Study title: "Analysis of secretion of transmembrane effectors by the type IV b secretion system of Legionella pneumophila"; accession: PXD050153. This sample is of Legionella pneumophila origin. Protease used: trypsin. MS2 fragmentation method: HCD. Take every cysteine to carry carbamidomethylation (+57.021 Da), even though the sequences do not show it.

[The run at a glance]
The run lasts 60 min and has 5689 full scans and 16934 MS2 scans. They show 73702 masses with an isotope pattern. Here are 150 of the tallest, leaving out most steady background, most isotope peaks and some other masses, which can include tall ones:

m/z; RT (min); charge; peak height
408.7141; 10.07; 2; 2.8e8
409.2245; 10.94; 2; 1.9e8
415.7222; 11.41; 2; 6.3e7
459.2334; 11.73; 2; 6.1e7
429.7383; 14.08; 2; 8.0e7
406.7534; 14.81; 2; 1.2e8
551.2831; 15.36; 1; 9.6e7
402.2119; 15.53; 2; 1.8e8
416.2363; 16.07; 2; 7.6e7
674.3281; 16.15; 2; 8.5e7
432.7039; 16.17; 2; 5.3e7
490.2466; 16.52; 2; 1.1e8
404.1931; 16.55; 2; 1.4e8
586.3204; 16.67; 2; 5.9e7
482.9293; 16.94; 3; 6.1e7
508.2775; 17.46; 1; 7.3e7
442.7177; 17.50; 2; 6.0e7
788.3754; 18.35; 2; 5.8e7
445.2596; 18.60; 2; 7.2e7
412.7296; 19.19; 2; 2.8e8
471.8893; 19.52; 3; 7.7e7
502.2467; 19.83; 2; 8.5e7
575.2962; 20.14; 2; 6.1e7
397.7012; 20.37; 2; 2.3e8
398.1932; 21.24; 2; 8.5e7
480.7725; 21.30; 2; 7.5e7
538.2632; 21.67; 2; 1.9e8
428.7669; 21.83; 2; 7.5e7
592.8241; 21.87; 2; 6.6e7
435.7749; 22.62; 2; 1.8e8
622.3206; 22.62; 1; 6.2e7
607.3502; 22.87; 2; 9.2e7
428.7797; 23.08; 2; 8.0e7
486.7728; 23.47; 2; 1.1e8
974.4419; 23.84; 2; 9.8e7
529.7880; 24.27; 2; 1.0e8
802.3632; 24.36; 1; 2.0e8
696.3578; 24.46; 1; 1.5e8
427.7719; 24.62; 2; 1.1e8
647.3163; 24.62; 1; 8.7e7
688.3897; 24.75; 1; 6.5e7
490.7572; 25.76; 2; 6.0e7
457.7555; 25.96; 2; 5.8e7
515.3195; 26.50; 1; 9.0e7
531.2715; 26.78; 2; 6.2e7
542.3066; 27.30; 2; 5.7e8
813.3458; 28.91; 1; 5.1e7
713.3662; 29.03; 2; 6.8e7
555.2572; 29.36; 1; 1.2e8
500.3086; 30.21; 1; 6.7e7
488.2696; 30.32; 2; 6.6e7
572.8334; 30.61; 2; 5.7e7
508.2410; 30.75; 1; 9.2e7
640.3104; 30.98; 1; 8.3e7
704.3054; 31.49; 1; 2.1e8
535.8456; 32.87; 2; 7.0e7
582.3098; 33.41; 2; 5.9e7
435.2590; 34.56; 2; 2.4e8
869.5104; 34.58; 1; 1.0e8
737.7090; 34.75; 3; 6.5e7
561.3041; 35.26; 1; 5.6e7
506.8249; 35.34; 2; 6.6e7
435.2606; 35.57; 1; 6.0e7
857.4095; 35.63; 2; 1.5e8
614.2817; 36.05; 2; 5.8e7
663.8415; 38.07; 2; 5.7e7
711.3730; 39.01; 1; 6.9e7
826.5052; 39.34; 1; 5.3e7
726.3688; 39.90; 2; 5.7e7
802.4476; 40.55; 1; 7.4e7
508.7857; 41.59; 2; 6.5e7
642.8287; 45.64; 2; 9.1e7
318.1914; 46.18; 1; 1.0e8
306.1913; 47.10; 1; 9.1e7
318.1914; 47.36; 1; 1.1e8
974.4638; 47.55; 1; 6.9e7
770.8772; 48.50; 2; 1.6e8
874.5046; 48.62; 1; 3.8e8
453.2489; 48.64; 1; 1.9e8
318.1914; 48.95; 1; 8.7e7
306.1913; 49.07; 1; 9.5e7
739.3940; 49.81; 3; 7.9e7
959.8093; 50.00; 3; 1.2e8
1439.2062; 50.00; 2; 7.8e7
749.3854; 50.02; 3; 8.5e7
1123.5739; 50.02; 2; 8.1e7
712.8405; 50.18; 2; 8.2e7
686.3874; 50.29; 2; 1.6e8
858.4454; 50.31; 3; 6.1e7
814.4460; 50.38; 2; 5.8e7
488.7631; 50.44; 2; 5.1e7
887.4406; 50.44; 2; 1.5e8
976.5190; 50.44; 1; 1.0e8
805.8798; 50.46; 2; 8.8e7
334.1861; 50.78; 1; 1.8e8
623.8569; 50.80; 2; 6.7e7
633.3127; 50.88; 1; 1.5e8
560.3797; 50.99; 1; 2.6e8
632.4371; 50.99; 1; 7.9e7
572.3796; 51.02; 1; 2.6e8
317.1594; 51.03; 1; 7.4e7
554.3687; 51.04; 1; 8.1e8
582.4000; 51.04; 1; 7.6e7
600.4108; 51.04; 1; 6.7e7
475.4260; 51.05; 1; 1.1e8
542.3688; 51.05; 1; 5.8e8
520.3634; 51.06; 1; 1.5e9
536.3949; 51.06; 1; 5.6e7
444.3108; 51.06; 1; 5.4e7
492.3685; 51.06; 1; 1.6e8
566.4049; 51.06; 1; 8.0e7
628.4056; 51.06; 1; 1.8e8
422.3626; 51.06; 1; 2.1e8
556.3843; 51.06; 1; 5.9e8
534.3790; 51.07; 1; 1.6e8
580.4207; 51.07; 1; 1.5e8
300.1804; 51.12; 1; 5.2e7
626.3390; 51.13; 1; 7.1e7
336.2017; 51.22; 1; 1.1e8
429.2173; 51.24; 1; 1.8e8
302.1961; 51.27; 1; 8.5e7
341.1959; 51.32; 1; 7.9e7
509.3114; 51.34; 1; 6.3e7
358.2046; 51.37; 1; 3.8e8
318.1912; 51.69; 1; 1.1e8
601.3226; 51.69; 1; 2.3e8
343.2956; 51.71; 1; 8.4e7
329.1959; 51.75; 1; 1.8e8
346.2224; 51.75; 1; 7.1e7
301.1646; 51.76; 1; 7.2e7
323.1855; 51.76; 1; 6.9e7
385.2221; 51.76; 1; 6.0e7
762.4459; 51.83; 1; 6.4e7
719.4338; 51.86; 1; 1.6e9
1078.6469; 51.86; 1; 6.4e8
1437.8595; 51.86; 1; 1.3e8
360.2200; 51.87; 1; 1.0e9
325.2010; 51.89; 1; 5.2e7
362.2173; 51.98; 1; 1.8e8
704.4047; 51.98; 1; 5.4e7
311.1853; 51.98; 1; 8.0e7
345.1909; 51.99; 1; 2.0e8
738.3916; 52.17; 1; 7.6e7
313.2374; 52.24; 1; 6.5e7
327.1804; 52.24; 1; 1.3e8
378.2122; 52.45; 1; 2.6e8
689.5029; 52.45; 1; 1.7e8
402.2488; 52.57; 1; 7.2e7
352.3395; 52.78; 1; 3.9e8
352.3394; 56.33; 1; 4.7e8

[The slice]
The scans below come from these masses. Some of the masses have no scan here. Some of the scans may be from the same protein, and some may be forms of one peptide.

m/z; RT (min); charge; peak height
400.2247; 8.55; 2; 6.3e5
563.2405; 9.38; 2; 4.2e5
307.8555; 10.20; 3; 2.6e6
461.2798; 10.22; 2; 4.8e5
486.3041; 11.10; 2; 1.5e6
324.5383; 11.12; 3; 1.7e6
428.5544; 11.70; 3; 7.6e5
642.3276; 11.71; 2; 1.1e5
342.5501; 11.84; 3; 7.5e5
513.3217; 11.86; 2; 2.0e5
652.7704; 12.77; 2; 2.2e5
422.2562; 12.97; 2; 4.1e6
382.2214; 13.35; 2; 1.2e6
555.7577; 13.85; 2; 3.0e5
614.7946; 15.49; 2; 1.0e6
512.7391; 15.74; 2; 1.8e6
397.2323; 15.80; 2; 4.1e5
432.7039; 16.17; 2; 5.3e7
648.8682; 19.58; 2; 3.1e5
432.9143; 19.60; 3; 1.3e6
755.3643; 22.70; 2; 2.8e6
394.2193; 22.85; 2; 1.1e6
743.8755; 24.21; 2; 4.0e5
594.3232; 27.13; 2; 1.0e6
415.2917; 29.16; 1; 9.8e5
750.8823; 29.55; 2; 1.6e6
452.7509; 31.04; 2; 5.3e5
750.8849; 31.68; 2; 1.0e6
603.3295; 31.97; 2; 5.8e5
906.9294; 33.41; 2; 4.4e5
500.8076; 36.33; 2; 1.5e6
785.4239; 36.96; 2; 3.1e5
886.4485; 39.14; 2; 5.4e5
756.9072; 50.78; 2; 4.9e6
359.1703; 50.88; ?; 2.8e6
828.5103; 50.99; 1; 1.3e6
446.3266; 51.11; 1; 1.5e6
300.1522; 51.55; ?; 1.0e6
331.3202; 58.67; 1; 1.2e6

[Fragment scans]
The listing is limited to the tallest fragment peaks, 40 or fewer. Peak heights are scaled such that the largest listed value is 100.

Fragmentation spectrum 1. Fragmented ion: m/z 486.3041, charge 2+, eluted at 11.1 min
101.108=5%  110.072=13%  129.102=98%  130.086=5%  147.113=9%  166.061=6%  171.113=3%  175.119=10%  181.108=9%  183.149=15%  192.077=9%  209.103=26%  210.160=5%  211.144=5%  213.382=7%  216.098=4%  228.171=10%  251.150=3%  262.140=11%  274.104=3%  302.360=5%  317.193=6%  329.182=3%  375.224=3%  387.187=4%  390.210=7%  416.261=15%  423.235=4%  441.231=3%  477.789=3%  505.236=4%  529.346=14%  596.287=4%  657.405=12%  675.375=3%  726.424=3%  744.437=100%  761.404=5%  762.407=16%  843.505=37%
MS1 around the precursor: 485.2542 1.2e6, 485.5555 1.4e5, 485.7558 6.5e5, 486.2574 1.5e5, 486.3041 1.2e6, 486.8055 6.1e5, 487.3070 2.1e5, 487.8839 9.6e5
Matches:
#1 KVSQIVAAR (confidence 99%)
Peak labels:
mz,ion
175.12,y1
317.19,y3
416.26,y4
529.35,y5
657.41,y6
744.44,y7
843.51,y8
228.17,b2
726.42,y7-18
210.16,b2-18
211.14,b2-17
101.11,a1
477.79,prec-17^2+
171.11,internal-VA
216.10,internal-SQ
329.18,internal-SQI

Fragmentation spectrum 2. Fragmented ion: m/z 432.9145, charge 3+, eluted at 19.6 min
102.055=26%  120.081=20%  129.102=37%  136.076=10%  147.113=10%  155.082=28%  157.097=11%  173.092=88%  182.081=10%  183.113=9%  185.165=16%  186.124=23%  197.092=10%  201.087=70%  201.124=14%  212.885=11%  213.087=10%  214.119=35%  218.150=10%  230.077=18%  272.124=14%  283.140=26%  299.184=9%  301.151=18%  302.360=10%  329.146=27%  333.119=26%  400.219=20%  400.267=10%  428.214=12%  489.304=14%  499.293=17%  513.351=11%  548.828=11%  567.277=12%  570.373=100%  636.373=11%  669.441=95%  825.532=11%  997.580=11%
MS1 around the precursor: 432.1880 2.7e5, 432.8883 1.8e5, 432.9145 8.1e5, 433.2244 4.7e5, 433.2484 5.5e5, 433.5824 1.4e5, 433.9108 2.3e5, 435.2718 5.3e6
Matches:
#1 AEVGDGVVGIRPK (confidence 99%)
Peak labels:
mz,ion
147.11,y1
400.27,y3
513.35,y4
570.37,y5
669.44,y6
825.53,y8
997.58,y10
499.29,y10^2+
548.83,y11^2+
201.09,b2
129.10,y1-18
173.09,a2
157.10,internal-VG
230.08,internal-GDG
272.12,internal-VGD
329.15,internal-VGDG
102.06,imm E

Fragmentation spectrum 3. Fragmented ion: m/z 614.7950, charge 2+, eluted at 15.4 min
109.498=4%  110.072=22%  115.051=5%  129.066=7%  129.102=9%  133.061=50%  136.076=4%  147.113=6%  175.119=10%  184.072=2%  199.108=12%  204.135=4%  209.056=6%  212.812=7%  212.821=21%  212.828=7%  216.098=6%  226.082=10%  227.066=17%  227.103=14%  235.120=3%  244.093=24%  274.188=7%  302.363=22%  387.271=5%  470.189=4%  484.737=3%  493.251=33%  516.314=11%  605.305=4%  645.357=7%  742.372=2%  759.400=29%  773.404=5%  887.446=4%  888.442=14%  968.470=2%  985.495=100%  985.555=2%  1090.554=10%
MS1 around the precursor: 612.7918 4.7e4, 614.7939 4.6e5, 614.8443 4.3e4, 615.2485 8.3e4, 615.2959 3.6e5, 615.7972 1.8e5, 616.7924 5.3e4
Matches:
#1 DQPENEEIVR (confidence 99%)
Peak labels:
mz,ion
175.12,y1
274.19,y2
387.27,y3
516.31,y4
645.36,y5
759.40,y6
888.44,y7
985.50,y8
493.25,y8^2+
244.09,b2
470.19,b4
742.37,y6-17
968.47,y8-17
484.74,y8-17^2+
226.08,b2-18
227.07,b2-17
216.10,a2
199.11,internal-PE-28
227.10,internal-PE

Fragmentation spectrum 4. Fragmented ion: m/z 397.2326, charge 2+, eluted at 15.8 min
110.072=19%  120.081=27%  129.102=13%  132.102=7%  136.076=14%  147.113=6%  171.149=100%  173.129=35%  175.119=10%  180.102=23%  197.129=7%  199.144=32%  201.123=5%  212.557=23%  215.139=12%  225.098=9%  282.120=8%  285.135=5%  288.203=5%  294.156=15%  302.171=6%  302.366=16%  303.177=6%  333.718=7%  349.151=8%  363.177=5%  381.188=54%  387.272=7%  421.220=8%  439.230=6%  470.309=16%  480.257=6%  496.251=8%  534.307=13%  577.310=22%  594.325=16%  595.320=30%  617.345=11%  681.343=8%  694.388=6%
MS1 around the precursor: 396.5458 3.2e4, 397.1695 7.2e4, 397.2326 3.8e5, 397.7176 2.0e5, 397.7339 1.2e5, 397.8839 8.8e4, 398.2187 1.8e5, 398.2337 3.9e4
Matches:
#1 VVVGHSPV (confidence 99%)
Peak labels:
mz,ion
215.14,y2
302.17,y3
439.23,y4
496.25,y5
595.32,y6
694.39,y7
199.14,b2
197.13,y2-18
421.22,y4-18
577.31,y6-18
171.15,a2
282.12,internal-GHS
294.16,internal-VGH
381.19,internal-VGHS
110.07,imm H

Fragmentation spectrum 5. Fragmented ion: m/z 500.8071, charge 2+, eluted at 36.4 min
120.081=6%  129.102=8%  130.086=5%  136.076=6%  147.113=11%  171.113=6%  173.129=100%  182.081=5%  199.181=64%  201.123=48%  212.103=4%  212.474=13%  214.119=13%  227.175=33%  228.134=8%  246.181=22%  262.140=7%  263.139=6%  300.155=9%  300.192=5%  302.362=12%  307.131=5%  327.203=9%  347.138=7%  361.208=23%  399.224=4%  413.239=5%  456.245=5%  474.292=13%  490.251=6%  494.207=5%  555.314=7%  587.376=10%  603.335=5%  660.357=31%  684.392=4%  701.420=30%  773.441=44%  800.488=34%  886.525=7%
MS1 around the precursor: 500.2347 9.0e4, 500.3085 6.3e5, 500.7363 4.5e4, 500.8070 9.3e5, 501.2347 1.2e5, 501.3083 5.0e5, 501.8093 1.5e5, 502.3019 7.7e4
Matches:
#1 SLVNIIDVK (confidence 99%)
Peak labels:
mz,ion
147.11,y1
246.18,y2
361.21,y3
474.29,y4
587.38,y5
701.42,y6
800.49,y7
201.12,b2
300.19,b3
129.10,y1-18
130.09,y1-17
684.39,y6-17
173.13,a2
199.18,internal-II-28
214.12,internal-VN
227.18,internal-II
228.13,internal-NI
327.20,internal-LVN
456.25,internal-NIID

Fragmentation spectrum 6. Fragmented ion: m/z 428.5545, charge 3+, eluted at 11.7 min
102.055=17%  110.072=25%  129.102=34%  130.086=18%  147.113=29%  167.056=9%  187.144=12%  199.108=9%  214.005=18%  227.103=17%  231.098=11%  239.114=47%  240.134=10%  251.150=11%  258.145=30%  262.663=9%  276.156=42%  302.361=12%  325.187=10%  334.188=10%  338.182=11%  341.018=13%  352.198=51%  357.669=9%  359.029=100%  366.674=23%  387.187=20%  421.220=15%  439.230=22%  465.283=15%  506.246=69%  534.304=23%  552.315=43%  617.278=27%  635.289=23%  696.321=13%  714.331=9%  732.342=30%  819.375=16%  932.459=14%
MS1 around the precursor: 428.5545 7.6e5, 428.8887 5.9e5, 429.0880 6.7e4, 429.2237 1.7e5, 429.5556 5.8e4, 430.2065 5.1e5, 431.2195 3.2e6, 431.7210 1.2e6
Matches:
#1 ITHLSPETEEK (confidence 99%)
Peak labels:
mz,ion
147.11,y1
276.16,y2
506.25,y4
635.29,y5
732.34,y6
366.67,y6^2+
819.38,y7
932.46,y8
352.20,b3
465.28,b4
552.32,b5
325.19,b6^2+
129.10,y1-18
130.09,y1-17
258.15,y2-18
387.19,y3-18
617.28,y5-18
714.33,y6-18
357.67,y6-18^2+
334.19,b3-18
534.30,b5-18
187.14,a2
199.11,internal-PE-28
227.10,internal-PE
231.10,internal-ET
239.11,internal-TH
251.15,internal-HL
338.18,internal-HLS
439.23,internal-THLS
102.06,imm E
110.07,imm H

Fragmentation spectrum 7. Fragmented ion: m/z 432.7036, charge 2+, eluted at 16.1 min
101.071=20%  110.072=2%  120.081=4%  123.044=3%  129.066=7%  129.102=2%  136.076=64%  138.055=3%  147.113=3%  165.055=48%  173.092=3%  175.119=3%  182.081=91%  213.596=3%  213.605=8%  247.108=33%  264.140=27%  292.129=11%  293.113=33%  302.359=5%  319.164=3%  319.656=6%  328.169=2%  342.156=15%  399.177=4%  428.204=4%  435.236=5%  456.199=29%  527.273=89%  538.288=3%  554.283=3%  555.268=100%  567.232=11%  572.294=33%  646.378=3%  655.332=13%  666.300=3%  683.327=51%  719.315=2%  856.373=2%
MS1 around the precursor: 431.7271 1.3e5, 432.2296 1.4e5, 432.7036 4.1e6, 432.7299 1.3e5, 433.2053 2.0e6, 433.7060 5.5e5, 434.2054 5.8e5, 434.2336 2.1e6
Matches: no reliable match

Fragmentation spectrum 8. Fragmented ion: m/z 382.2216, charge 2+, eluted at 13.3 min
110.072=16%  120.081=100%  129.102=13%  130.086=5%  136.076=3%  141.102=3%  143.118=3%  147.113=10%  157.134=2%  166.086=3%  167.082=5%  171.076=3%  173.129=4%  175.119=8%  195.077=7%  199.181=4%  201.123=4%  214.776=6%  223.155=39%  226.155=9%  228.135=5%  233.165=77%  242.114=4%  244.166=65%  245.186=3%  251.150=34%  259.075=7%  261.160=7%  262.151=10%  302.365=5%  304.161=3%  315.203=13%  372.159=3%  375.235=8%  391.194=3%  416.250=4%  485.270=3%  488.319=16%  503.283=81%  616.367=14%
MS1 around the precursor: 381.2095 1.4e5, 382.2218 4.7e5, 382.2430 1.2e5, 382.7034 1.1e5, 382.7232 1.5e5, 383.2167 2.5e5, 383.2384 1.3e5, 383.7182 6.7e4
Matches:
#1 FISTAPK (confidence 99%)
Peak labels:
mz,ion
147.11,y1
244.17,y2
315.20,y3
416.25,y4
503.28,y5
616.37,y6
261.16,b2
129.10,y1-18
130.09,y1-17
226.16,y2-18
485.27,y5-18
233.17,a2
173.13,internal-IS-28
201.12,internal-IS
120.08,imm F

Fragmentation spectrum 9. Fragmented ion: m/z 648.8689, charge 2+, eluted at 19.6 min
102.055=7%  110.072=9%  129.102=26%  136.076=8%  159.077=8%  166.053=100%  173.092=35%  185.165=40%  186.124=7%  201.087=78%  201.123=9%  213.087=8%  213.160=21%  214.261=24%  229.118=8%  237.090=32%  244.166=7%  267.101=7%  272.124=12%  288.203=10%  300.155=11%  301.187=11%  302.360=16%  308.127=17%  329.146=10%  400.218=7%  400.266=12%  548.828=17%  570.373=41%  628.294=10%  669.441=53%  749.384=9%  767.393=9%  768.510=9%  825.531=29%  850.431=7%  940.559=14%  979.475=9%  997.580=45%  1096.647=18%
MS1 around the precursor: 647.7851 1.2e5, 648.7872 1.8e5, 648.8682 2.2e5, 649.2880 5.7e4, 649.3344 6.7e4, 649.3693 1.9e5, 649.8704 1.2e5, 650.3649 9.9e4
Same neutral mass as scan 2, in a different charge state and at about the same time. Shared peaks include that scan's b2, y3, y5, y6, y8, y10 and y11^2+.
Matches:
#1 AEVGDGVVGIRPK (confidence 99%)
Peak labels:
mz,ion
244.17,y2
400.27,y3
570.37,y5
669.44,y6
768.51,y7
825.53,y8
940.56,y9
997.58,y10
1096.65,y11
548.83,y11^2+
201.09,b2
300.16,b3
628.29,b7
129.10,y1-18
173.09,a2
201.12,internal-EV-28
229.12,internal-EV
272.12,internal-VGD
329.15,internal-VGDG
102.06,imm E

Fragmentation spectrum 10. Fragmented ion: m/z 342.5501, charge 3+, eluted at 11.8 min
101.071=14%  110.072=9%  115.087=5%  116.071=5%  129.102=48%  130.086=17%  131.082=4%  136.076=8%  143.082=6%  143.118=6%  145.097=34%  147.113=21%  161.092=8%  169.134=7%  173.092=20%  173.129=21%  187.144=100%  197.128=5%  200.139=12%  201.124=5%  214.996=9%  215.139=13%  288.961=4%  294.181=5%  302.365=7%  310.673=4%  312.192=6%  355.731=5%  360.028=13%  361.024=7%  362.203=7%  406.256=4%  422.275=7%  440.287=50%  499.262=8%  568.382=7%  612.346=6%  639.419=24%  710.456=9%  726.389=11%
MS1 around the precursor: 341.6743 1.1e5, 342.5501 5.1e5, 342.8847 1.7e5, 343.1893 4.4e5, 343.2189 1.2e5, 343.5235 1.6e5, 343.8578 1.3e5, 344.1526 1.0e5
Matches:
#1 TLTAAKPPVK (confidence 99%)
Peak labels:
mz,ion
147.11,y1
440.29,y4
568.38,y5
639.42,y6
710.46,y7
355.73,y7^2+
406.26,y8^2+
215.14,b2
129.10,y1-18
130.09,y1-17
422.28,y4-18
197.13,b2-18
187.14,a2
115.09,internal-AA-28
143.08,internal-AA
145.10,internal-TA-28
173.09,internal-TA
200.14,internal-AK
294.18,internal-PPV

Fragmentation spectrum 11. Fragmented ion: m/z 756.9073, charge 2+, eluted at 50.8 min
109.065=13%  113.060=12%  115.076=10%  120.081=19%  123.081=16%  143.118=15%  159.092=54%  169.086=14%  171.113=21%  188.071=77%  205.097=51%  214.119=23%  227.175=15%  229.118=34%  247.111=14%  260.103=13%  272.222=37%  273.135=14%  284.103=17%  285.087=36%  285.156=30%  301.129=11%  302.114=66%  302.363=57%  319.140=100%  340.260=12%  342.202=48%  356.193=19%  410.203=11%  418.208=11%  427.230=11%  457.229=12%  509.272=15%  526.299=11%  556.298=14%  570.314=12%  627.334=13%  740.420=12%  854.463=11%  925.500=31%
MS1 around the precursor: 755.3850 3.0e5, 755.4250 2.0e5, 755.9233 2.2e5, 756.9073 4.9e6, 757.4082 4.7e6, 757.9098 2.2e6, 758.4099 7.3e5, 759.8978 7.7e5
Matches:
#1 LDLLDVANAVAVNW (confidence 99%)
Peak labels:
mz,ion
205.10,y1
319.14,y2
418.21,y3
229.12,b2
342.20,b3
570.31,b5
740.42,b7
854.46,b8
925.50,b9
301.13,y2-18
302.11,y2-17
143.12,internal-VA-28
171.11,internal-VA
214.12,internal-VN
227.18,internal-LL
285.16,internal-VAN
356.19,internal-VANA
457.23,internal-DLLD
159.09,imm W

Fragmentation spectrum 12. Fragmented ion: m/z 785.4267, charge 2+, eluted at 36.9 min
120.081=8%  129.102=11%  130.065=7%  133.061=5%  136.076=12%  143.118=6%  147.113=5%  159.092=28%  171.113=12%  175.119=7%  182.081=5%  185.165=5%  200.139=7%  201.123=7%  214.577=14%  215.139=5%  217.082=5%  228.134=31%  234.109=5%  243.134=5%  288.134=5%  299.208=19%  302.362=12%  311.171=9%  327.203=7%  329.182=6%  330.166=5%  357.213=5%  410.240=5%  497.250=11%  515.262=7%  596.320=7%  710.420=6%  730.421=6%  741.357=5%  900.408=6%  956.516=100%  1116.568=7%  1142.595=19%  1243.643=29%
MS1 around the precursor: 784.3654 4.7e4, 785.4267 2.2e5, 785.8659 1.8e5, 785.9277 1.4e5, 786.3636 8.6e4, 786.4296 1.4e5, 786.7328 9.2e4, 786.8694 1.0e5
Matches:
#1 VAGVTWPENQLSIR (confidence 99%)
Peak labels:
mz,ion
175.12,y1
730.42,y6
956.52,y8
1142.60,y9
1243.64,y10
171.11,b2
228.13,b3
327.20,b4
410.24,b5-18
596.32,b6-18
143.12,a2
200.14,a3
299.21,a4
201.12,internal-VT
288.13,internal-TW
311.17,internal-QLS-18
329.18,internal-QLS
159.09,imm W

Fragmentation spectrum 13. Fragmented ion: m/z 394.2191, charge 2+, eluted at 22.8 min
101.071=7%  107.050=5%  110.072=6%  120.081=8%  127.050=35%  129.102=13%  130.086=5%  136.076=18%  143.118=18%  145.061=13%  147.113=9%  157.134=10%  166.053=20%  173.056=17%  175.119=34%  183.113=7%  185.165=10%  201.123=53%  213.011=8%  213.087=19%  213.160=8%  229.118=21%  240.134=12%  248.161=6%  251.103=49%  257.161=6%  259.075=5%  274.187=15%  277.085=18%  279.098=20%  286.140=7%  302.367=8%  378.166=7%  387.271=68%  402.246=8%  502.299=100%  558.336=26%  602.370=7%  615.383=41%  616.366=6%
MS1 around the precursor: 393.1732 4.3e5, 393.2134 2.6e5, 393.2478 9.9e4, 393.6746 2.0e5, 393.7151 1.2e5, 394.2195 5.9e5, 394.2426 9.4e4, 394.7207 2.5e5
Matches:
#1 GDLDLVR (confidence 99%)
Peak labels:
mz,ion
175.12,y1
274.19,y2
387.27,y3
502.30,y4
615.38,y5
173.06,b2
286.14,b3
257.16,y2-17
145.06,a2

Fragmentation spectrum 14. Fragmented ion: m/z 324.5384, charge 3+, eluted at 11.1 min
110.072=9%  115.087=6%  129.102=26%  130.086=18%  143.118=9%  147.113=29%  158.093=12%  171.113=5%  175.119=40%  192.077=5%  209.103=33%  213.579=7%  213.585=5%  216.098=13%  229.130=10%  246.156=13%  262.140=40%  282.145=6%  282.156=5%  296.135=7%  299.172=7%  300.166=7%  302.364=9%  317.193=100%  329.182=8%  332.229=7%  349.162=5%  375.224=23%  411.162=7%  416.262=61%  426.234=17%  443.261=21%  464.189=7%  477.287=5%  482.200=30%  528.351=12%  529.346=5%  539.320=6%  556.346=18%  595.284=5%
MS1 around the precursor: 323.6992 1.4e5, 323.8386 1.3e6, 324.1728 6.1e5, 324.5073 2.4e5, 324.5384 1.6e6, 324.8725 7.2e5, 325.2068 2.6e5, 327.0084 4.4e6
The same neutral mass as scan 1, in a different charge state and at about the same time. Recurring here: scan 1's y1, y3, y4 and y5.
Matches:
#1 KVSQIVAAR (confidence 99%)
Peak labels:
mz,ion
175.12,y1
246.16,y2
317.19,y3
416.26,y4
529.35,y5
443.26,b4
556.35,b5
158.09,y1-17
229.13,y2-17
300.17,y3-17
426.23,b4-17
539.32,b5-17
528.35,a5
143.12,internal-VA-28
171.11,internal-VA
216.10,internal-SQ
329.18,internal-SQI
Likely co-fragmented peptide: AHSADIIDK (3+), giving y1 147.11, b2 209.10, y2 262.14, b3 296.14, y3 375.22, b5 482.20, b6 595.28

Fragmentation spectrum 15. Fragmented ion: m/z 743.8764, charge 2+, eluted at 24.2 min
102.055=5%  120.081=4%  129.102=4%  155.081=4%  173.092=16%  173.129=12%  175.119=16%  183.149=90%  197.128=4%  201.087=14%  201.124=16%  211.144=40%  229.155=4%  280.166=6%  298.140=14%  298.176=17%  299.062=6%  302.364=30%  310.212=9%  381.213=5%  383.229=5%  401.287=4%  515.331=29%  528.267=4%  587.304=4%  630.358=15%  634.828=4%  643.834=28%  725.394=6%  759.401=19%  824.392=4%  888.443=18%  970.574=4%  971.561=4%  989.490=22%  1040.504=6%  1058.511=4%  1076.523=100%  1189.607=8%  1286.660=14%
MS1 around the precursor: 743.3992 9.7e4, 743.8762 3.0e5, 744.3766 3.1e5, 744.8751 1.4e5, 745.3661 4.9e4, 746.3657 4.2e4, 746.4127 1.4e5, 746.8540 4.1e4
Matches:
#1 AEPISTEEDNLIR (confidence 99%)
Peak labels:
mz,ion
175.12,y1
401.29,y3
515.33,y4
630.36,y5
759.40,y6
888.44,y7
989.49,y8
1076.52,y9
1189.61,y10
1286.66,y11
643.83,y11^2+
201.09,b2
298.14,b3
1058.51,y9-18
634.83,y11-18^2+
173.09,a2
173.13,internal-IS-28
183.15,internal-PI-28
201.12,internal-IS
211.14,internal-PI
280.17,internal-PIS-18
298.18,internal-PIS
528.27,internal-PISTE
102.06,imm E

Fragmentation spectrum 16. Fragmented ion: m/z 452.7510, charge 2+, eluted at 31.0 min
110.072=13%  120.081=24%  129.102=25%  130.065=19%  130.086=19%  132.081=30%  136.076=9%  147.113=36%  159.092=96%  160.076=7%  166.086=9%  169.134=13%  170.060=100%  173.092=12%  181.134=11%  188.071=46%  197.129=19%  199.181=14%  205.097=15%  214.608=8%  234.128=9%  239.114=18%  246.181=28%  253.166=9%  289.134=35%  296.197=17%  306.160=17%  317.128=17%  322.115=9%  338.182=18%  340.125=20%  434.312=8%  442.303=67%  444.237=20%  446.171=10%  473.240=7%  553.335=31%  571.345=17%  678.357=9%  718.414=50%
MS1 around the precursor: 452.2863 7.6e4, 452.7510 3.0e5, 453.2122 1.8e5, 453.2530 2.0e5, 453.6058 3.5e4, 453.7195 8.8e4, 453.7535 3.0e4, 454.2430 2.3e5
Matches:
#1 WFEPVVK (confidence 99%)
Peak labels:
mz,ion
147.11,y1
246.18,y2
442.30,y4
571.35,y5
718.41,y6
129.10,y1-18
130.09,y1-17
553.34,y5-18
306.16,a2
444.24,prec-17^2+
169.13,internal-PV-28
197.13,internal-PV
296.20,internal-PVV
473.24,internal-FEPV
120.08,imm F
159.09,imm W

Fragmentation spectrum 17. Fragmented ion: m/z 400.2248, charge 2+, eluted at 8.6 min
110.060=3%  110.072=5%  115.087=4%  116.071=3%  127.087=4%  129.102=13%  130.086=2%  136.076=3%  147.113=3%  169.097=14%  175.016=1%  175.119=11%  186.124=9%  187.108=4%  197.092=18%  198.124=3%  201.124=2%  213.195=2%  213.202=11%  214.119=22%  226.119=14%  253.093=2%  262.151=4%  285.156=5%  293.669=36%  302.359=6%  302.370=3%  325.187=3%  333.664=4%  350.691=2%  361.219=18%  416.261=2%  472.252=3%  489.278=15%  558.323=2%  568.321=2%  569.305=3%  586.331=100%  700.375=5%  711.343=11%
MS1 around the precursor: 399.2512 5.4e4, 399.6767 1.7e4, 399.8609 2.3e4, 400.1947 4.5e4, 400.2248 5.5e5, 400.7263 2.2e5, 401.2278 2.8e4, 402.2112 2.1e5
Matches:
#1 VNPQVSR (confidence 99%)
Peak labels:
mz,ion
175.12,y1
262.15,y2
361.22,y3
489.28,y4
586.33,y5
293.67,y5^2+
700.38,y6
350.69,y6^2+
214.12,b2
472.25,y4-17
568.32,y5-18
569.31,y5-17
285.16,y5-17^2+
197.09,b2-17
186.12,a2
169.10,internal-VS-18
187.11,internal-VS
198.12,internal-PQ-28
226.12,internal-PQ
325.19,internal-PQV

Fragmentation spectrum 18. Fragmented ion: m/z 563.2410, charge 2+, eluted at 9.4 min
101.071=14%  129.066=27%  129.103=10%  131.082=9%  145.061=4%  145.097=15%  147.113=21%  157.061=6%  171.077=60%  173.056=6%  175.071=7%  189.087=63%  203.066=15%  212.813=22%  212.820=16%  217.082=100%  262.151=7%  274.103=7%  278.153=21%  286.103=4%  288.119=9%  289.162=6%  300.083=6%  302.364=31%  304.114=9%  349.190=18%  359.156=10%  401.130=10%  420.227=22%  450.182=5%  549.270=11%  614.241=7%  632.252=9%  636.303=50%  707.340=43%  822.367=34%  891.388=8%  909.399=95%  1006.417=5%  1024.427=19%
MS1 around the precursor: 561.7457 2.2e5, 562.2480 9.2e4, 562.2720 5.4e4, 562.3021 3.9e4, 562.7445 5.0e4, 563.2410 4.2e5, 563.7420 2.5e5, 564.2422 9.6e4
Matches:
#1 TDSDASEAAMK (confidence 99%)
Peak labels:
mz,ion
147.11,y1
278.15,y2
349.19,y3
420.23,y4
549.27,y5
636.30,y6
707.34,y7
822.37,y8
909.40,y9
1024.43,y10
217.08,b2
304.11,b3
129.10,y1-18
891.39,y9-18
1006.42,y10-18
286.10,b3-18
401.13,b4-18
189.09,a2
175.07,internal-DS-28
203.07,internal-DS
274.10,internal-SDA
288.12,internal-ASE
359.16,internal-ASEA

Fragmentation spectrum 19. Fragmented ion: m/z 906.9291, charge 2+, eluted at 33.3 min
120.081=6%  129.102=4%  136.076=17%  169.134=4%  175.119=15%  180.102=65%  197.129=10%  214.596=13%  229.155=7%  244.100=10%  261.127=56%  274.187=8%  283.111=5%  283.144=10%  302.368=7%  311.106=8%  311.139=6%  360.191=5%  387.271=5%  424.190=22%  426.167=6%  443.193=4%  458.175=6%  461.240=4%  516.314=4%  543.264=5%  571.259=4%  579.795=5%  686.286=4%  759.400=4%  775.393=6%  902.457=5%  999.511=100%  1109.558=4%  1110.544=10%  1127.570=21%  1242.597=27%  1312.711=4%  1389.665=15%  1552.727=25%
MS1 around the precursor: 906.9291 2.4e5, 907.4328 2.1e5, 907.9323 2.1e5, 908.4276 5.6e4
Matches: unassigned

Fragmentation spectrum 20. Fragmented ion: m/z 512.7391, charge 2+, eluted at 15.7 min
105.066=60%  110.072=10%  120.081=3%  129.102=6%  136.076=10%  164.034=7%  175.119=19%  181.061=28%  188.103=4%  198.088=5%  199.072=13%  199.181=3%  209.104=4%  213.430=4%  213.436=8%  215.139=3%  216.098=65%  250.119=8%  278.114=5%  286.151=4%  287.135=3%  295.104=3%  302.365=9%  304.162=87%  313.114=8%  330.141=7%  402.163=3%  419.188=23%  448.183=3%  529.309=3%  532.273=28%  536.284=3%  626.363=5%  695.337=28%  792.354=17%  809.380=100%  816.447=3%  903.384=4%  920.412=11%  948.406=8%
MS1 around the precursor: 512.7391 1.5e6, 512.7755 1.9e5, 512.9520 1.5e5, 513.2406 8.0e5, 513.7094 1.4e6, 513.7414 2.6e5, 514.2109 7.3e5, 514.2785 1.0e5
Matches:
#1 SQNYLDER (confidence 99%)
Peak labels:
mz,ion
175.12,y1
304.16,y2
419.19,y3
532.27,y4
695.34,y5
809.38,y6
216.10,b2
330.14,b3
286.15,y2-18
287.14,y2-17
402.16,y3-17
792.35,y6-17
920.41,y7-17
198.09,b2-18
199.07,b2-17
313.11,b3-17
188.10,a2
250.12,internal-NY-28
278.11,internal-NY
136.08,imm Y

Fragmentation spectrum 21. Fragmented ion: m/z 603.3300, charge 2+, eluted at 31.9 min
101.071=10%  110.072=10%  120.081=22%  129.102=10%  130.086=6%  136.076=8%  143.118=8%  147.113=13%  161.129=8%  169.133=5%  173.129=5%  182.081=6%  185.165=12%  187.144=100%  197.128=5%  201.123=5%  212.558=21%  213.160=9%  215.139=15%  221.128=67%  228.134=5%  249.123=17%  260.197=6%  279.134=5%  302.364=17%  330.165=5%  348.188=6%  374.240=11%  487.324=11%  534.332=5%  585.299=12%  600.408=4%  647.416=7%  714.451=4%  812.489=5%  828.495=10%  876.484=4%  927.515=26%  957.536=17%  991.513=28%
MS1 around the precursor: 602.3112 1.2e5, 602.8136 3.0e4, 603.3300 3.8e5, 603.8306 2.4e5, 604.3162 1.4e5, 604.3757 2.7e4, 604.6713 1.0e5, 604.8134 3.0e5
Matches:
#1 TFENNIINIK (confidence 99%)
Peak labels:
mz,ion
147.11,y1
260.20,y2
374.24,y3
487.32,y4
600.41,y5
714.45,y6
828.50,y7
957.54,y8
249.12,b2
129.10,y1-18
130.09,y1-17
221.13,a2
120.08,imm F

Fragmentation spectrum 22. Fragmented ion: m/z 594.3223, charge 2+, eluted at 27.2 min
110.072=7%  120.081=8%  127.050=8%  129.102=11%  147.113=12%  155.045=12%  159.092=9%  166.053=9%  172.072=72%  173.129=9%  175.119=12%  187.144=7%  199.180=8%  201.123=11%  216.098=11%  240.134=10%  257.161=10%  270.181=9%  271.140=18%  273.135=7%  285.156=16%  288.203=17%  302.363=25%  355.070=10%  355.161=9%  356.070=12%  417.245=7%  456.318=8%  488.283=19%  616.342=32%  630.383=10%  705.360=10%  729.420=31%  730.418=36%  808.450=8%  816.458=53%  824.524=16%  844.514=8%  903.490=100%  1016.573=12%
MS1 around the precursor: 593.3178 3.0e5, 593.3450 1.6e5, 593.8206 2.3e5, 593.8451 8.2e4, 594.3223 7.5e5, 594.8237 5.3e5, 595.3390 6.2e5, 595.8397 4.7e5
Matches:
#1 GNISSIQAELR (confidence 99%)
Peak labels:
mz,ion
175.12,y1
288.20,y2
417.25,y3
488.28,y4
616.34,y5
729.42,y6
816.46,y7
903.49,y8
1016.57,y9
172.07,b2
285.16,b3
155.05,b2-17
355.16,b4-17
257.16,a3
173.13,internal-IS-28
201.12,internal-IS

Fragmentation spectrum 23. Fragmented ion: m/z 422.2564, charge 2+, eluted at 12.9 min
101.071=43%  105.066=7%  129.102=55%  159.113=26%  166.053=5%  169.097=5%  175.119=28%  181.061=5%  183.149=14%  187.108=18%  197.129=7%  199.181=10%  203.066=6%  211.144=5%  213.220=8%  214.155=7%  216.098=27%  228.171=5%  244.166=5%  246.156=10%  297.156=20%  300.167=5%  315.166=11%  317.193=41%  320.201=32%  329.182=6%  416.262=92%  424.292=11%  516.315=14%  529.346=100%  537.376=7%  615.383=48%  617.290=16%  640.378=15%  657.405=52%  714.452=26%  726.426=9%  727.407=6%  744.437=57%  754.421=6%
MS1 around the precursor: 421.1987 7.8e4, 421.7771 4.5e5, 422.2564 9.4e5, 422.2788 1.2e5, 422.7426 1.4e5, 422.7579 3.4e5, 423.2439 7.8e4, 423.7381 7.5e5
Against scan 14, the neutral mass is about 128.10 Da lighter. The peaks in common include scan 14's y1, y2, y3, y4 and y5. Moved by the same mass: that scan's b4 to 315.17 (b3 here).
Matches:
#1 VSQIVAAR (confidence 99%)
Peak labels:
mz,ion
175.12,y1
246.16,y2
317.19,y3
416.26,y4
529.35,y5
657.41,y6
744.44,y7
187.11,b2
315.17,b3
300.17,y3-17
640.38,y6-17
726.43,y7-18
727.41,y7-17
169.10,b2-18
297.16,b3-18
159.11,a2
216.10,internal-SQ
329.18,internal-SQI
101.07,imm Q

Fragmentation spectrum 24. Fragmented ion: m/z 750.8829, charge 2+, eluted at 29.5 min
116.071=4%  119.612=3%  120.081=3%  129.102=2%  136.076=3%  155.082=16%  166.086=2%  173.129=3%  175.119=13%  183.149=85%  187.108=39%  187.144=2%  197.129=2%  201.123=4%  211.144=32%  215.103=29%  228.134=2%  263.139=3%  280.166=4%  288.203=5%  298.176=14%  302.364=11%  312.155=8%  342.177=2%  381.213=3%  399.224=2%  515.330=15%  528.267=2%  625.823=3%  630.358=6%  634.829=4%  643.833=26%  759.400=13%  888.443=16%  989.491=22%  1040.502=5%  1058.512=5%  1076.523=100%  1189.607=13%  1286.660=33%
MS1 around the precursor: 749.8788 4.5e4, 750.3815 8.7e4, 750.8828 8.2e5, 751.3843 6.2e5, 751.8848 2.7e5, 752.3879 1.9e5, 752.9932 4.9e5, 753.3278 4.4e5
Against scan 15, this peptide measures about 14.01 Da heavier. Recurring here: that scan's y5, y6, y7, y8, y9, y10, y11 and y11^2+. Shifted by that mass: scan 15's b2 to 215.10, b3 to 312.16.
Matches:
#1 AE[Methyl]PISTEEDNLIR (confidence 90%)
Peak labels:
mz,ion
175.12,y1
288.20,y2
515.33,y4
630.36,y5
759.40,y6
888.44,y7
989.49,y8
1076.52,y9
1189.61,y10
1286.66,y11
643.83,y11^2+
215.10,b2
312.16,b3
1058.51,y9-18
634.83,y11-18^2+
187.11,a2
173.13,internal-IS-28
183.15,internal-PI-28
201.12,internal-IS
211.14,internal-PI
228.13,internal-NL
280.17,internal-PIS-18
298.18,internal-PIS
399.22,internal-PIST
528.27,internal-PISTE

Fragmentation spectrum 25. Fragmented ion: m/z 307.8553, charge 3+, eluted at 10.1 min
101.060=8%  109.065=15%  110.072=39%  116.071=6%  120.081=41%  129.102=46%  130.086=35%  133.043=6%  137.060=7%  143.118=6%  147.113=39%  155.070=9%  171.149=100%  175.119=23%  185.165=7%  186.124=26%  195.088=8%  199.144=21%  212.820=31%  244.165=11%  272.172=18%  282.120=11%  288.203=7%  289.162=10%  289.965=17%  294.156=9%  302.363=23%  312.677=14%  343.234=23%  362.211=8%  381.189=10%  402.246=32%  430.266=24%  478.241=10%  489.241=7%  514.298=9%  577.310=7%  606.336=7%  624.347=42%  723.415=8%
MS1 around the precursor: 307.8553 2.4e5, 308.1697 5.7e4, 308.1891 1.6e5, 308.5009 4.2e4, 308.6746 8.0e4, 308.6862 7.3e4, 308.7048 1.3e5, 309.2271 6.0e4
Compared with scan 4, the neutral mass is about 128.09 Da heavier. Recurring here: that scan's b2. Shifted by that mass: that scan's y2 to 343.23 (y3 here), y3 to 430.27 (y4 here), y5 to 624.35 (y6 here), y6 to 723.42 (y7 here).
Matches:
#1 VVVGHSPVK (confidence 99%)
Peak labels:
mz,ion
147.11,y1
343.23,y3
430.27,y4
624.35,y6
312.68,y6^2+
723.42,y7
362.21,y7^2+
199.14,b2
129.10,y1-18
130.09,y1-17
606.34,y6-18
171.15,a2
195.09,internal-GH
282.12,internal-GHS
294.16,internal-VGH
381.19,internal-VGHS
110.07,imm H

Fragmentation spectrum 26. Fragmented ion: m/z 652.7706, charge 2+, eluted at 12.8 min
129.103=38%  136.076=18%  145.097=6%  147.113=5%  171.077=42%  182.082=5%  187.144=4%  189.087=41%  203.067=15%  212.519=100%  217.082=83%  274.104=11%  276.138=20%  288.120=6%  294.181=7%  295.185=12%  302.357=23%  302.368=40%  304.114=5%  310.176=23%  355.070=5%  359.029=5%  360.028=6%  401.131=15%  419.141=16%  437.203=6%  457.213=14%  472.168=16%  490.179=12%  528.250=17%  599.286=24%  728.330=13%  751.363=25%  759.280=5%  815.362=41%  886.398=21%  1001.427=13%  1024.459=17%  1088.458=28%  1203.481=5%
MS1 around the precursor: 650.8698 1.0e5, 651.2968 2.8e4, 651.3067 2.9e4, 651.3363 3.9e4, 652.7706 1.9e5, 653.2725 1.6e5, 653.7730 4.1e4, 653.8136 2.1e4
Against scan 18, the neutral mass is about 179.06 Da heavier. Recurring here: that scan's b2 and b3. Moved by the same mass: that scan's y2 to 457.21 (y3 here), y3 to 528.25 (y4 here), y4 to 599.29 (y5 here), y5 to 728.33 (y6 here), y6 to 815.36 (y7 here).
Matches:
#1 TDSDASEAAM[Oxidation]KY (confidence 99%)
Peak labels:
mz,ion
182.08,y1
310.18,y2
457.21,y3
528.25,y4
599.29,y5
728.33,y6
815.36,y7
886.40,y8
1001.43,y9
1088.46,y10
1203.48,y11
217.08,b2
304.11,b3
419.14,b4
490.18,b5
751.36,y7-64
1024.46,y10-64
401.13,b4-18
472.17,b5-18
759.28,b8-18
189.09,a2
203.07,internal-DS
274.10,internal-SDA
276.14,internal-M[Oxidation]K
288.12,internal-ASE
136.08,imm Y

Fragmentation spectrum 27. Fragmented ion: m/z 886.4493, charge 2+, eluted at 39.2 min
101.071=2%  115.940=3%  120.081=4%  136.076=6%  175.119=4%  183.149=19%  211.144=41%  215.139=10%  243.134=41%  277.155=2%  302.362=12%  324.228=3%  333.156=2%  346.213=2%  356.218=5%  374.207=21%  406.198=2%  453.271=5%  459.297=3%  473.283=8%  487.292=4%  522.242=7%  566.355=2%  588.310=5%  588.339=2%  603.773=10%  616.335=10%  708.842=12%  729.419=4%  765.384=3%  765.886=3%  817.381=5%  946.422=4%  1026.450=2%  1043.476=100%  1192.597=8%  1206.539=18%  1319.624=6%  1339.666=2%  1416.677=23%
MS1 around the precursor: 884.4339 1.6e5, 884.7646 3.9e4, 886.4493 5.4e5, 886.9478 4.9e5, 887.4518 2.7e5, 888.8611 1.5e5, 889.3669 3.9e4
Matches:
#1 LEIPLYPENDDNLAR (confidence 99%)
Peak labels:
mz,ion
175.12,y1
473.28,y4
588.31,y5
817.38,y7
946.42,y8
1043.48,y9
522.24,y9^2+
1206.54,y10
603.77,y10^2+
1319.62,y11
1416.68,y12
708.84,y12^2+
765.38,y13^2+
243.13,b2
356.22,b3
453.27,b4
566.36,b5
729.42,b6
1026.45,y9-17
215.14,a2
183.15,internal-IP-28
211.14,internal-IP
277.16,internal-LY
324.23,internal-IPL
374.21,internal-PLY
487.29,internal-IPLY
136.08,imm Y
765.89,y13^2+ 13C

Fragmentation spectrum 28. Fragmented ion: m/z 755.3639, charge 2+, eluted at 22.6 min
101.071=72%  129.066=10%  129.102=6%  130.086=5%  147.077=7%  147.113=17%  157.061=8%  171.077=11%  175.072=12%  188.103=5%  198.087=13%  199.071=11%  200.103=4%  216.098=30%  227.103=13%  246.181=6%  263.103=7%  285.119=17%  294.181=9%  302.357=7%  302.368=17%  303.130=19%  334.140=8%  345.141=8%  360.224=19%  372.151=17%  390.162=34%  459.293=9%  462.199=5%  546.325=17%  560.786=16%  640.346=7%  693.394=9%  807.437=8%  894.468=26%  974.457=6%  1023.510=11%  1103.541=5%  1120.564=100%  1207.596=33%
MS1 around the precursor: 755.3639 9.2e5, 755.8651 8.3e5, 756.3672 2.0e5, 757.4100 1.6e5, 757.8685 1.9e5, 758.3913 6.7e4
Matches:
#1 SSQSPESNFSVNVK (confidence 99%)
Peak labels:
mz,ion
147.11,y1
246.18,y2
360.22,y3
459.29,y4
546.33,y5
693.39,y6
807.44,y7
894.47,y8
1023.51,y9
1120.56,y10
560.79,y10^2+
1207.60,y11
175.07,b2
303.13,b3
390.16,b4
129.10,y1-18
130.09,y1-17
1103.54,y10-17
157.06,b2-18
285.12,b3-18
372.15,b4-18
147.08,a2
188.10,internal-SQ-28
198.09,internal-SQ-18
216.10,internal-SQ
227.10,internal-PE
101.07,imm Q

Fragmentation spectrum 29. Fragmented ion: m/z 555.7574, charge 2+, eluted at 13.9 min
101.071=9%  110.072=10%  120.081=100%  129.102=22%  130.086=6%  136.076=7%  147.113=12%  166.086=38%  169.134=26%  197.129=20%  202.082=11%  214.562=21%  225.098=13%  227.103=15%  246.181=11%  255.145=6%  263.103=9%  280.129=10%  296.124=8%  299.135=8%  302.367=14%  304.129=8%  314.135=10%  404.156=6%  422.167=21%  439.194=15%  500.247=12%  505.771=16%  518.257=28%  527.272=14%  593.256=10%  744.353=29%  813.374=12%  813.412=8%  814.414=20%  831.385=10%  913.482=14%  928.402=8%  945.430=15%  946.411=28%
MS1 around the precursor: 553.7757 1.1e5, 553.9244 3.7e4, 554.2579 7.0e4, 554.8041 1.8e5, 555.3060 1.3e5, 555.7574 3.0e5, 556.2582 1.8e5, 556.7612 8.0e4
Matches:
#1 KSSQSPESNF (confidence 85%)
#2 something else (confidence 15%)
Peak labels:
mz,ion
166.09,y1
280.13,y2
593.26,y5
518.26,b5
744.35,b7
831.39,b8
945.43,b9
263.10,y2-17
500.25,b5-18
813.37,b8-18
928.40,b9-17
202.08,internal-SN
227.10,internal-PE
296.12,internal-SPE-18
314.14,internal-SPE
101.07,imm Q
120.08,imm F

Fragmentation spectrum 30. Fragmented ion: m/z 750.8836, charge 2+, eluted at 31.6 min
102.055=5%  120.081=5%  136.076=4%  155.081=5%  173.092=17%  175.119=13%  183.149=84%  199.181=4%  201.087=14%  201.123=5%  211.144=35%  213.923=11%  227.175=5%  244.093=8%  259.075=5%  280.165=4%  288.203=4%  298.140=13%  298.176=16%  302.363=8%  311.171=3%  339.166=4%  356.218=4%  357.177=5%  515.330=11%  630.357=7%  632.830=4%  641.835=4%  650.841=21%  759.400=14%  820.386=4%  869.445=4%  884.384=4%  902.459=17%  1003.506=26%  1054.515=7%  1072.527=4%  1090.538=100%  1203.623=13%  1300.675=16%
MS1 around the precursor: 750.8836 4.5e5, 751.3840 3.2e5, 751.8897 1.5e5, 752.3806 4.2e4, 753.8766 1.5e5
The same precursor as scan 24, but 2 min later. A modification may sit on another residue here, which would move the fragments between the two sites. Shared peaks include that scan's y1, y2, y4, y5 and y6.
Matches:
#1 AEPISTE[Methyl]EDNLIR (confidence 90%)
Peak labels:
mz,ion
175.12,y1
288.20,y2
515.33,y4
630.36,y5
759.40,y6
902.46,y7
1003.51,y8
1090.54,y9
1203.62,y10
1300.68,y11
650.84,y11^2+
201.09,b2
298.14,b3
1072.53,y9-18
641.84,y11-18^2+
173.09,a2
183.15,internal-PI-28
199.18,internal-LI-28
201.12,internal-IS
211.14,internal-PI
227.18,internal-LI
280.17,internal-PIS-18
298.18,internal-PIS
102.06,imm E

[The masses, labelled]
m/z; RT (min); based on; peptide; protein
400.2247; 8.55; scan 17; VNPQVSR; Sodium:dicarboxylate symporter (Q5ZX47)
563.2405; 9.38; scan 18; TDSDASEAAMK; nuoN
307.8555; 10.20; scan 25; VVVGHSPVK; SPOR domain-containing protein (A0AAN5PH53)
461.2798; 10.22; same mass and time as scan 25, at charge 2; VVVGHSPVK; SPOR domain-containing protein (A0AAN5PH53)
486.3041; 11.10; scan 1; KVSQIVAAR; SPOR domain-containing protein (A0AAN5PH53)
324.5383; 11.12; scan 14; KVSQIVAAR; SPOR domain-containing protein (A0AAN5PH53)
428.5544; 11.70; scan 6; ITHLSPETEEK; TIGR02099 family protein (A0AAP8XW49)
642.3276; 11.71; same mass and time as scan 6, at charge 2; ITHLSPETEEK; TIGR02099 family protein (A0AAP8XW49)
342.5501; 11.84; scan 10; TLTAAKPPVK; SPOR domain-containing protein (A0AAN5PH53)
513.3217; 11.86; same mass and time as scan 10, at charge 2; TLTAAKPPVK; SPOR domain-containing protein (A0AAN5PH53)
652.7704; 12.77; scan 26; TDSDASEAAM[Oxidation]KY; nuoN
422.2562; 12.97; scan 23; VSQIVAAR; SPOR domain-containing protein (A0AAN5PH53)
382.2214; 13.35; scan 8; FISTAPK; nuoN
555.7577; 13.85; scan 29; KSSQSPESNF; SPOR domain-containing protein (A0AAN5PH53)
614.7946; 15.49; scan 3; DQPENEEIVR; nuoN
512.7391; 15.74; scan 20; SQNYLDER; nuoN
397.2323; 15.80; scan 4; VVVGHSPV; SPOR domain-containing protein (A0AAN5PH53)
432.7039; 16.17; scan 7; unlabelled; -
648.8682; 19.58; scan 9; AEVGDGVVGIRPK; Sodium:dicarboxylate symporter (Q5ZX47)
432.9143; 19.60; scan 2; AEVGDGVVGIRPK; Sodium:dicarboxylate symporter (Q5ZX47)
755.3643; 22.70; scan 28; SSQSPESNFSVNVK; SPOR domain-containing protein (A0AAN5PH53)
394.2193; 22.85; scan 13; GDLDLVR; TIGR02099 family protein (A0AAP8XW49)
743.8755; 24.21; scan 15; AEPISTEEDNLIR; SPOR domain-containing protein (A0AAN5PH53)
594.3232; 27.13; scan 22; GNISSIQAELR; TIGR02099 family protein (A0AAP8XW49)
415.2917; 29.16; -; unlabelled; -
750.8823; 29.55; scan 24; AE[Methyl]PISTEEDNLIR; SPOR domain-containing protein (A0AAN5PH53)
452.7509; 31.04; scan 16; WFEPVVK; TIGR02099 family protein (A0AAP8XW49)
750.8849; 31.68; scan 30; AEPISTE[Methyl]EDNLIR; SPOR domain-containing protein (A0AAN5PH53)
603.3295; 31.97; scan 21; TFENNIINIK; TIGR02099 family protein (A0AAP8XW49)
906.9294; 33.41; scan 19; unlabelled; -
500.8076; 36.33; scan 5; SLVNIIDVK; TIGR02099 family protein (A0AAP8XW49)
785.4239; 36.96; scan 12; VAGVTWPENQLSIR; TIGR02099 family protein (A0AAP8XW49)
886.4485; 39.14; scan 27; LEIPLYPENDDNLAR; TIGR02099 family protein (A0AAP8XW49)
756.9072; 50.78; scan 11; LDLLDVANAVAVNW; nuoN
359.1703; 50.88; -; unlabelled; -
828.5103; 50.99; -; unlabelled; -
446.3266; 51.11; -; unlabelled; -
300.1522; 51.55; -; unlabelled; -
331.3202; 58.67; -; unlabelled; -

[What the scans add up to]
- Scans 1, 4, 10, 14, 15, 23, 24, 25, 28, 29 and 30: 8 peptides of SPOR domain-containing protein (JBJ86_01950, A0AAN5PH53). These scans cover residues 33-47, 91-103, 140-149, 163-171 and 222-230 of its 256 residues.
- Scans 2, 9 and 17: 2 peptides of Sodium:dicarboxylate symporter (lpg0886, Q5ZX47). These scans cover residues 288-294 and 404-416 of its 426 residues.
- Scans 3, 8, 11, 18, 20 and 26: 6 peptides of NADH-quinone oxidoreductase subunit N (nuoN, A0AAN5T016). These scans cover residues 104-111, 161-172, 197-210, 255-261 and 445-454 of its 490 residues.
- Scans 5, 6, 12, 13, 16, 21, 22 and 27: 8 peptides of TIGR02099 family protein (JBJ86_14820, A0AAP8XW49). These scans cover residues 70-76, 272-282, 326-339, 671-685, 689-698, 911-919, 1119-1129 and 1194-1200 of its 1273 residues.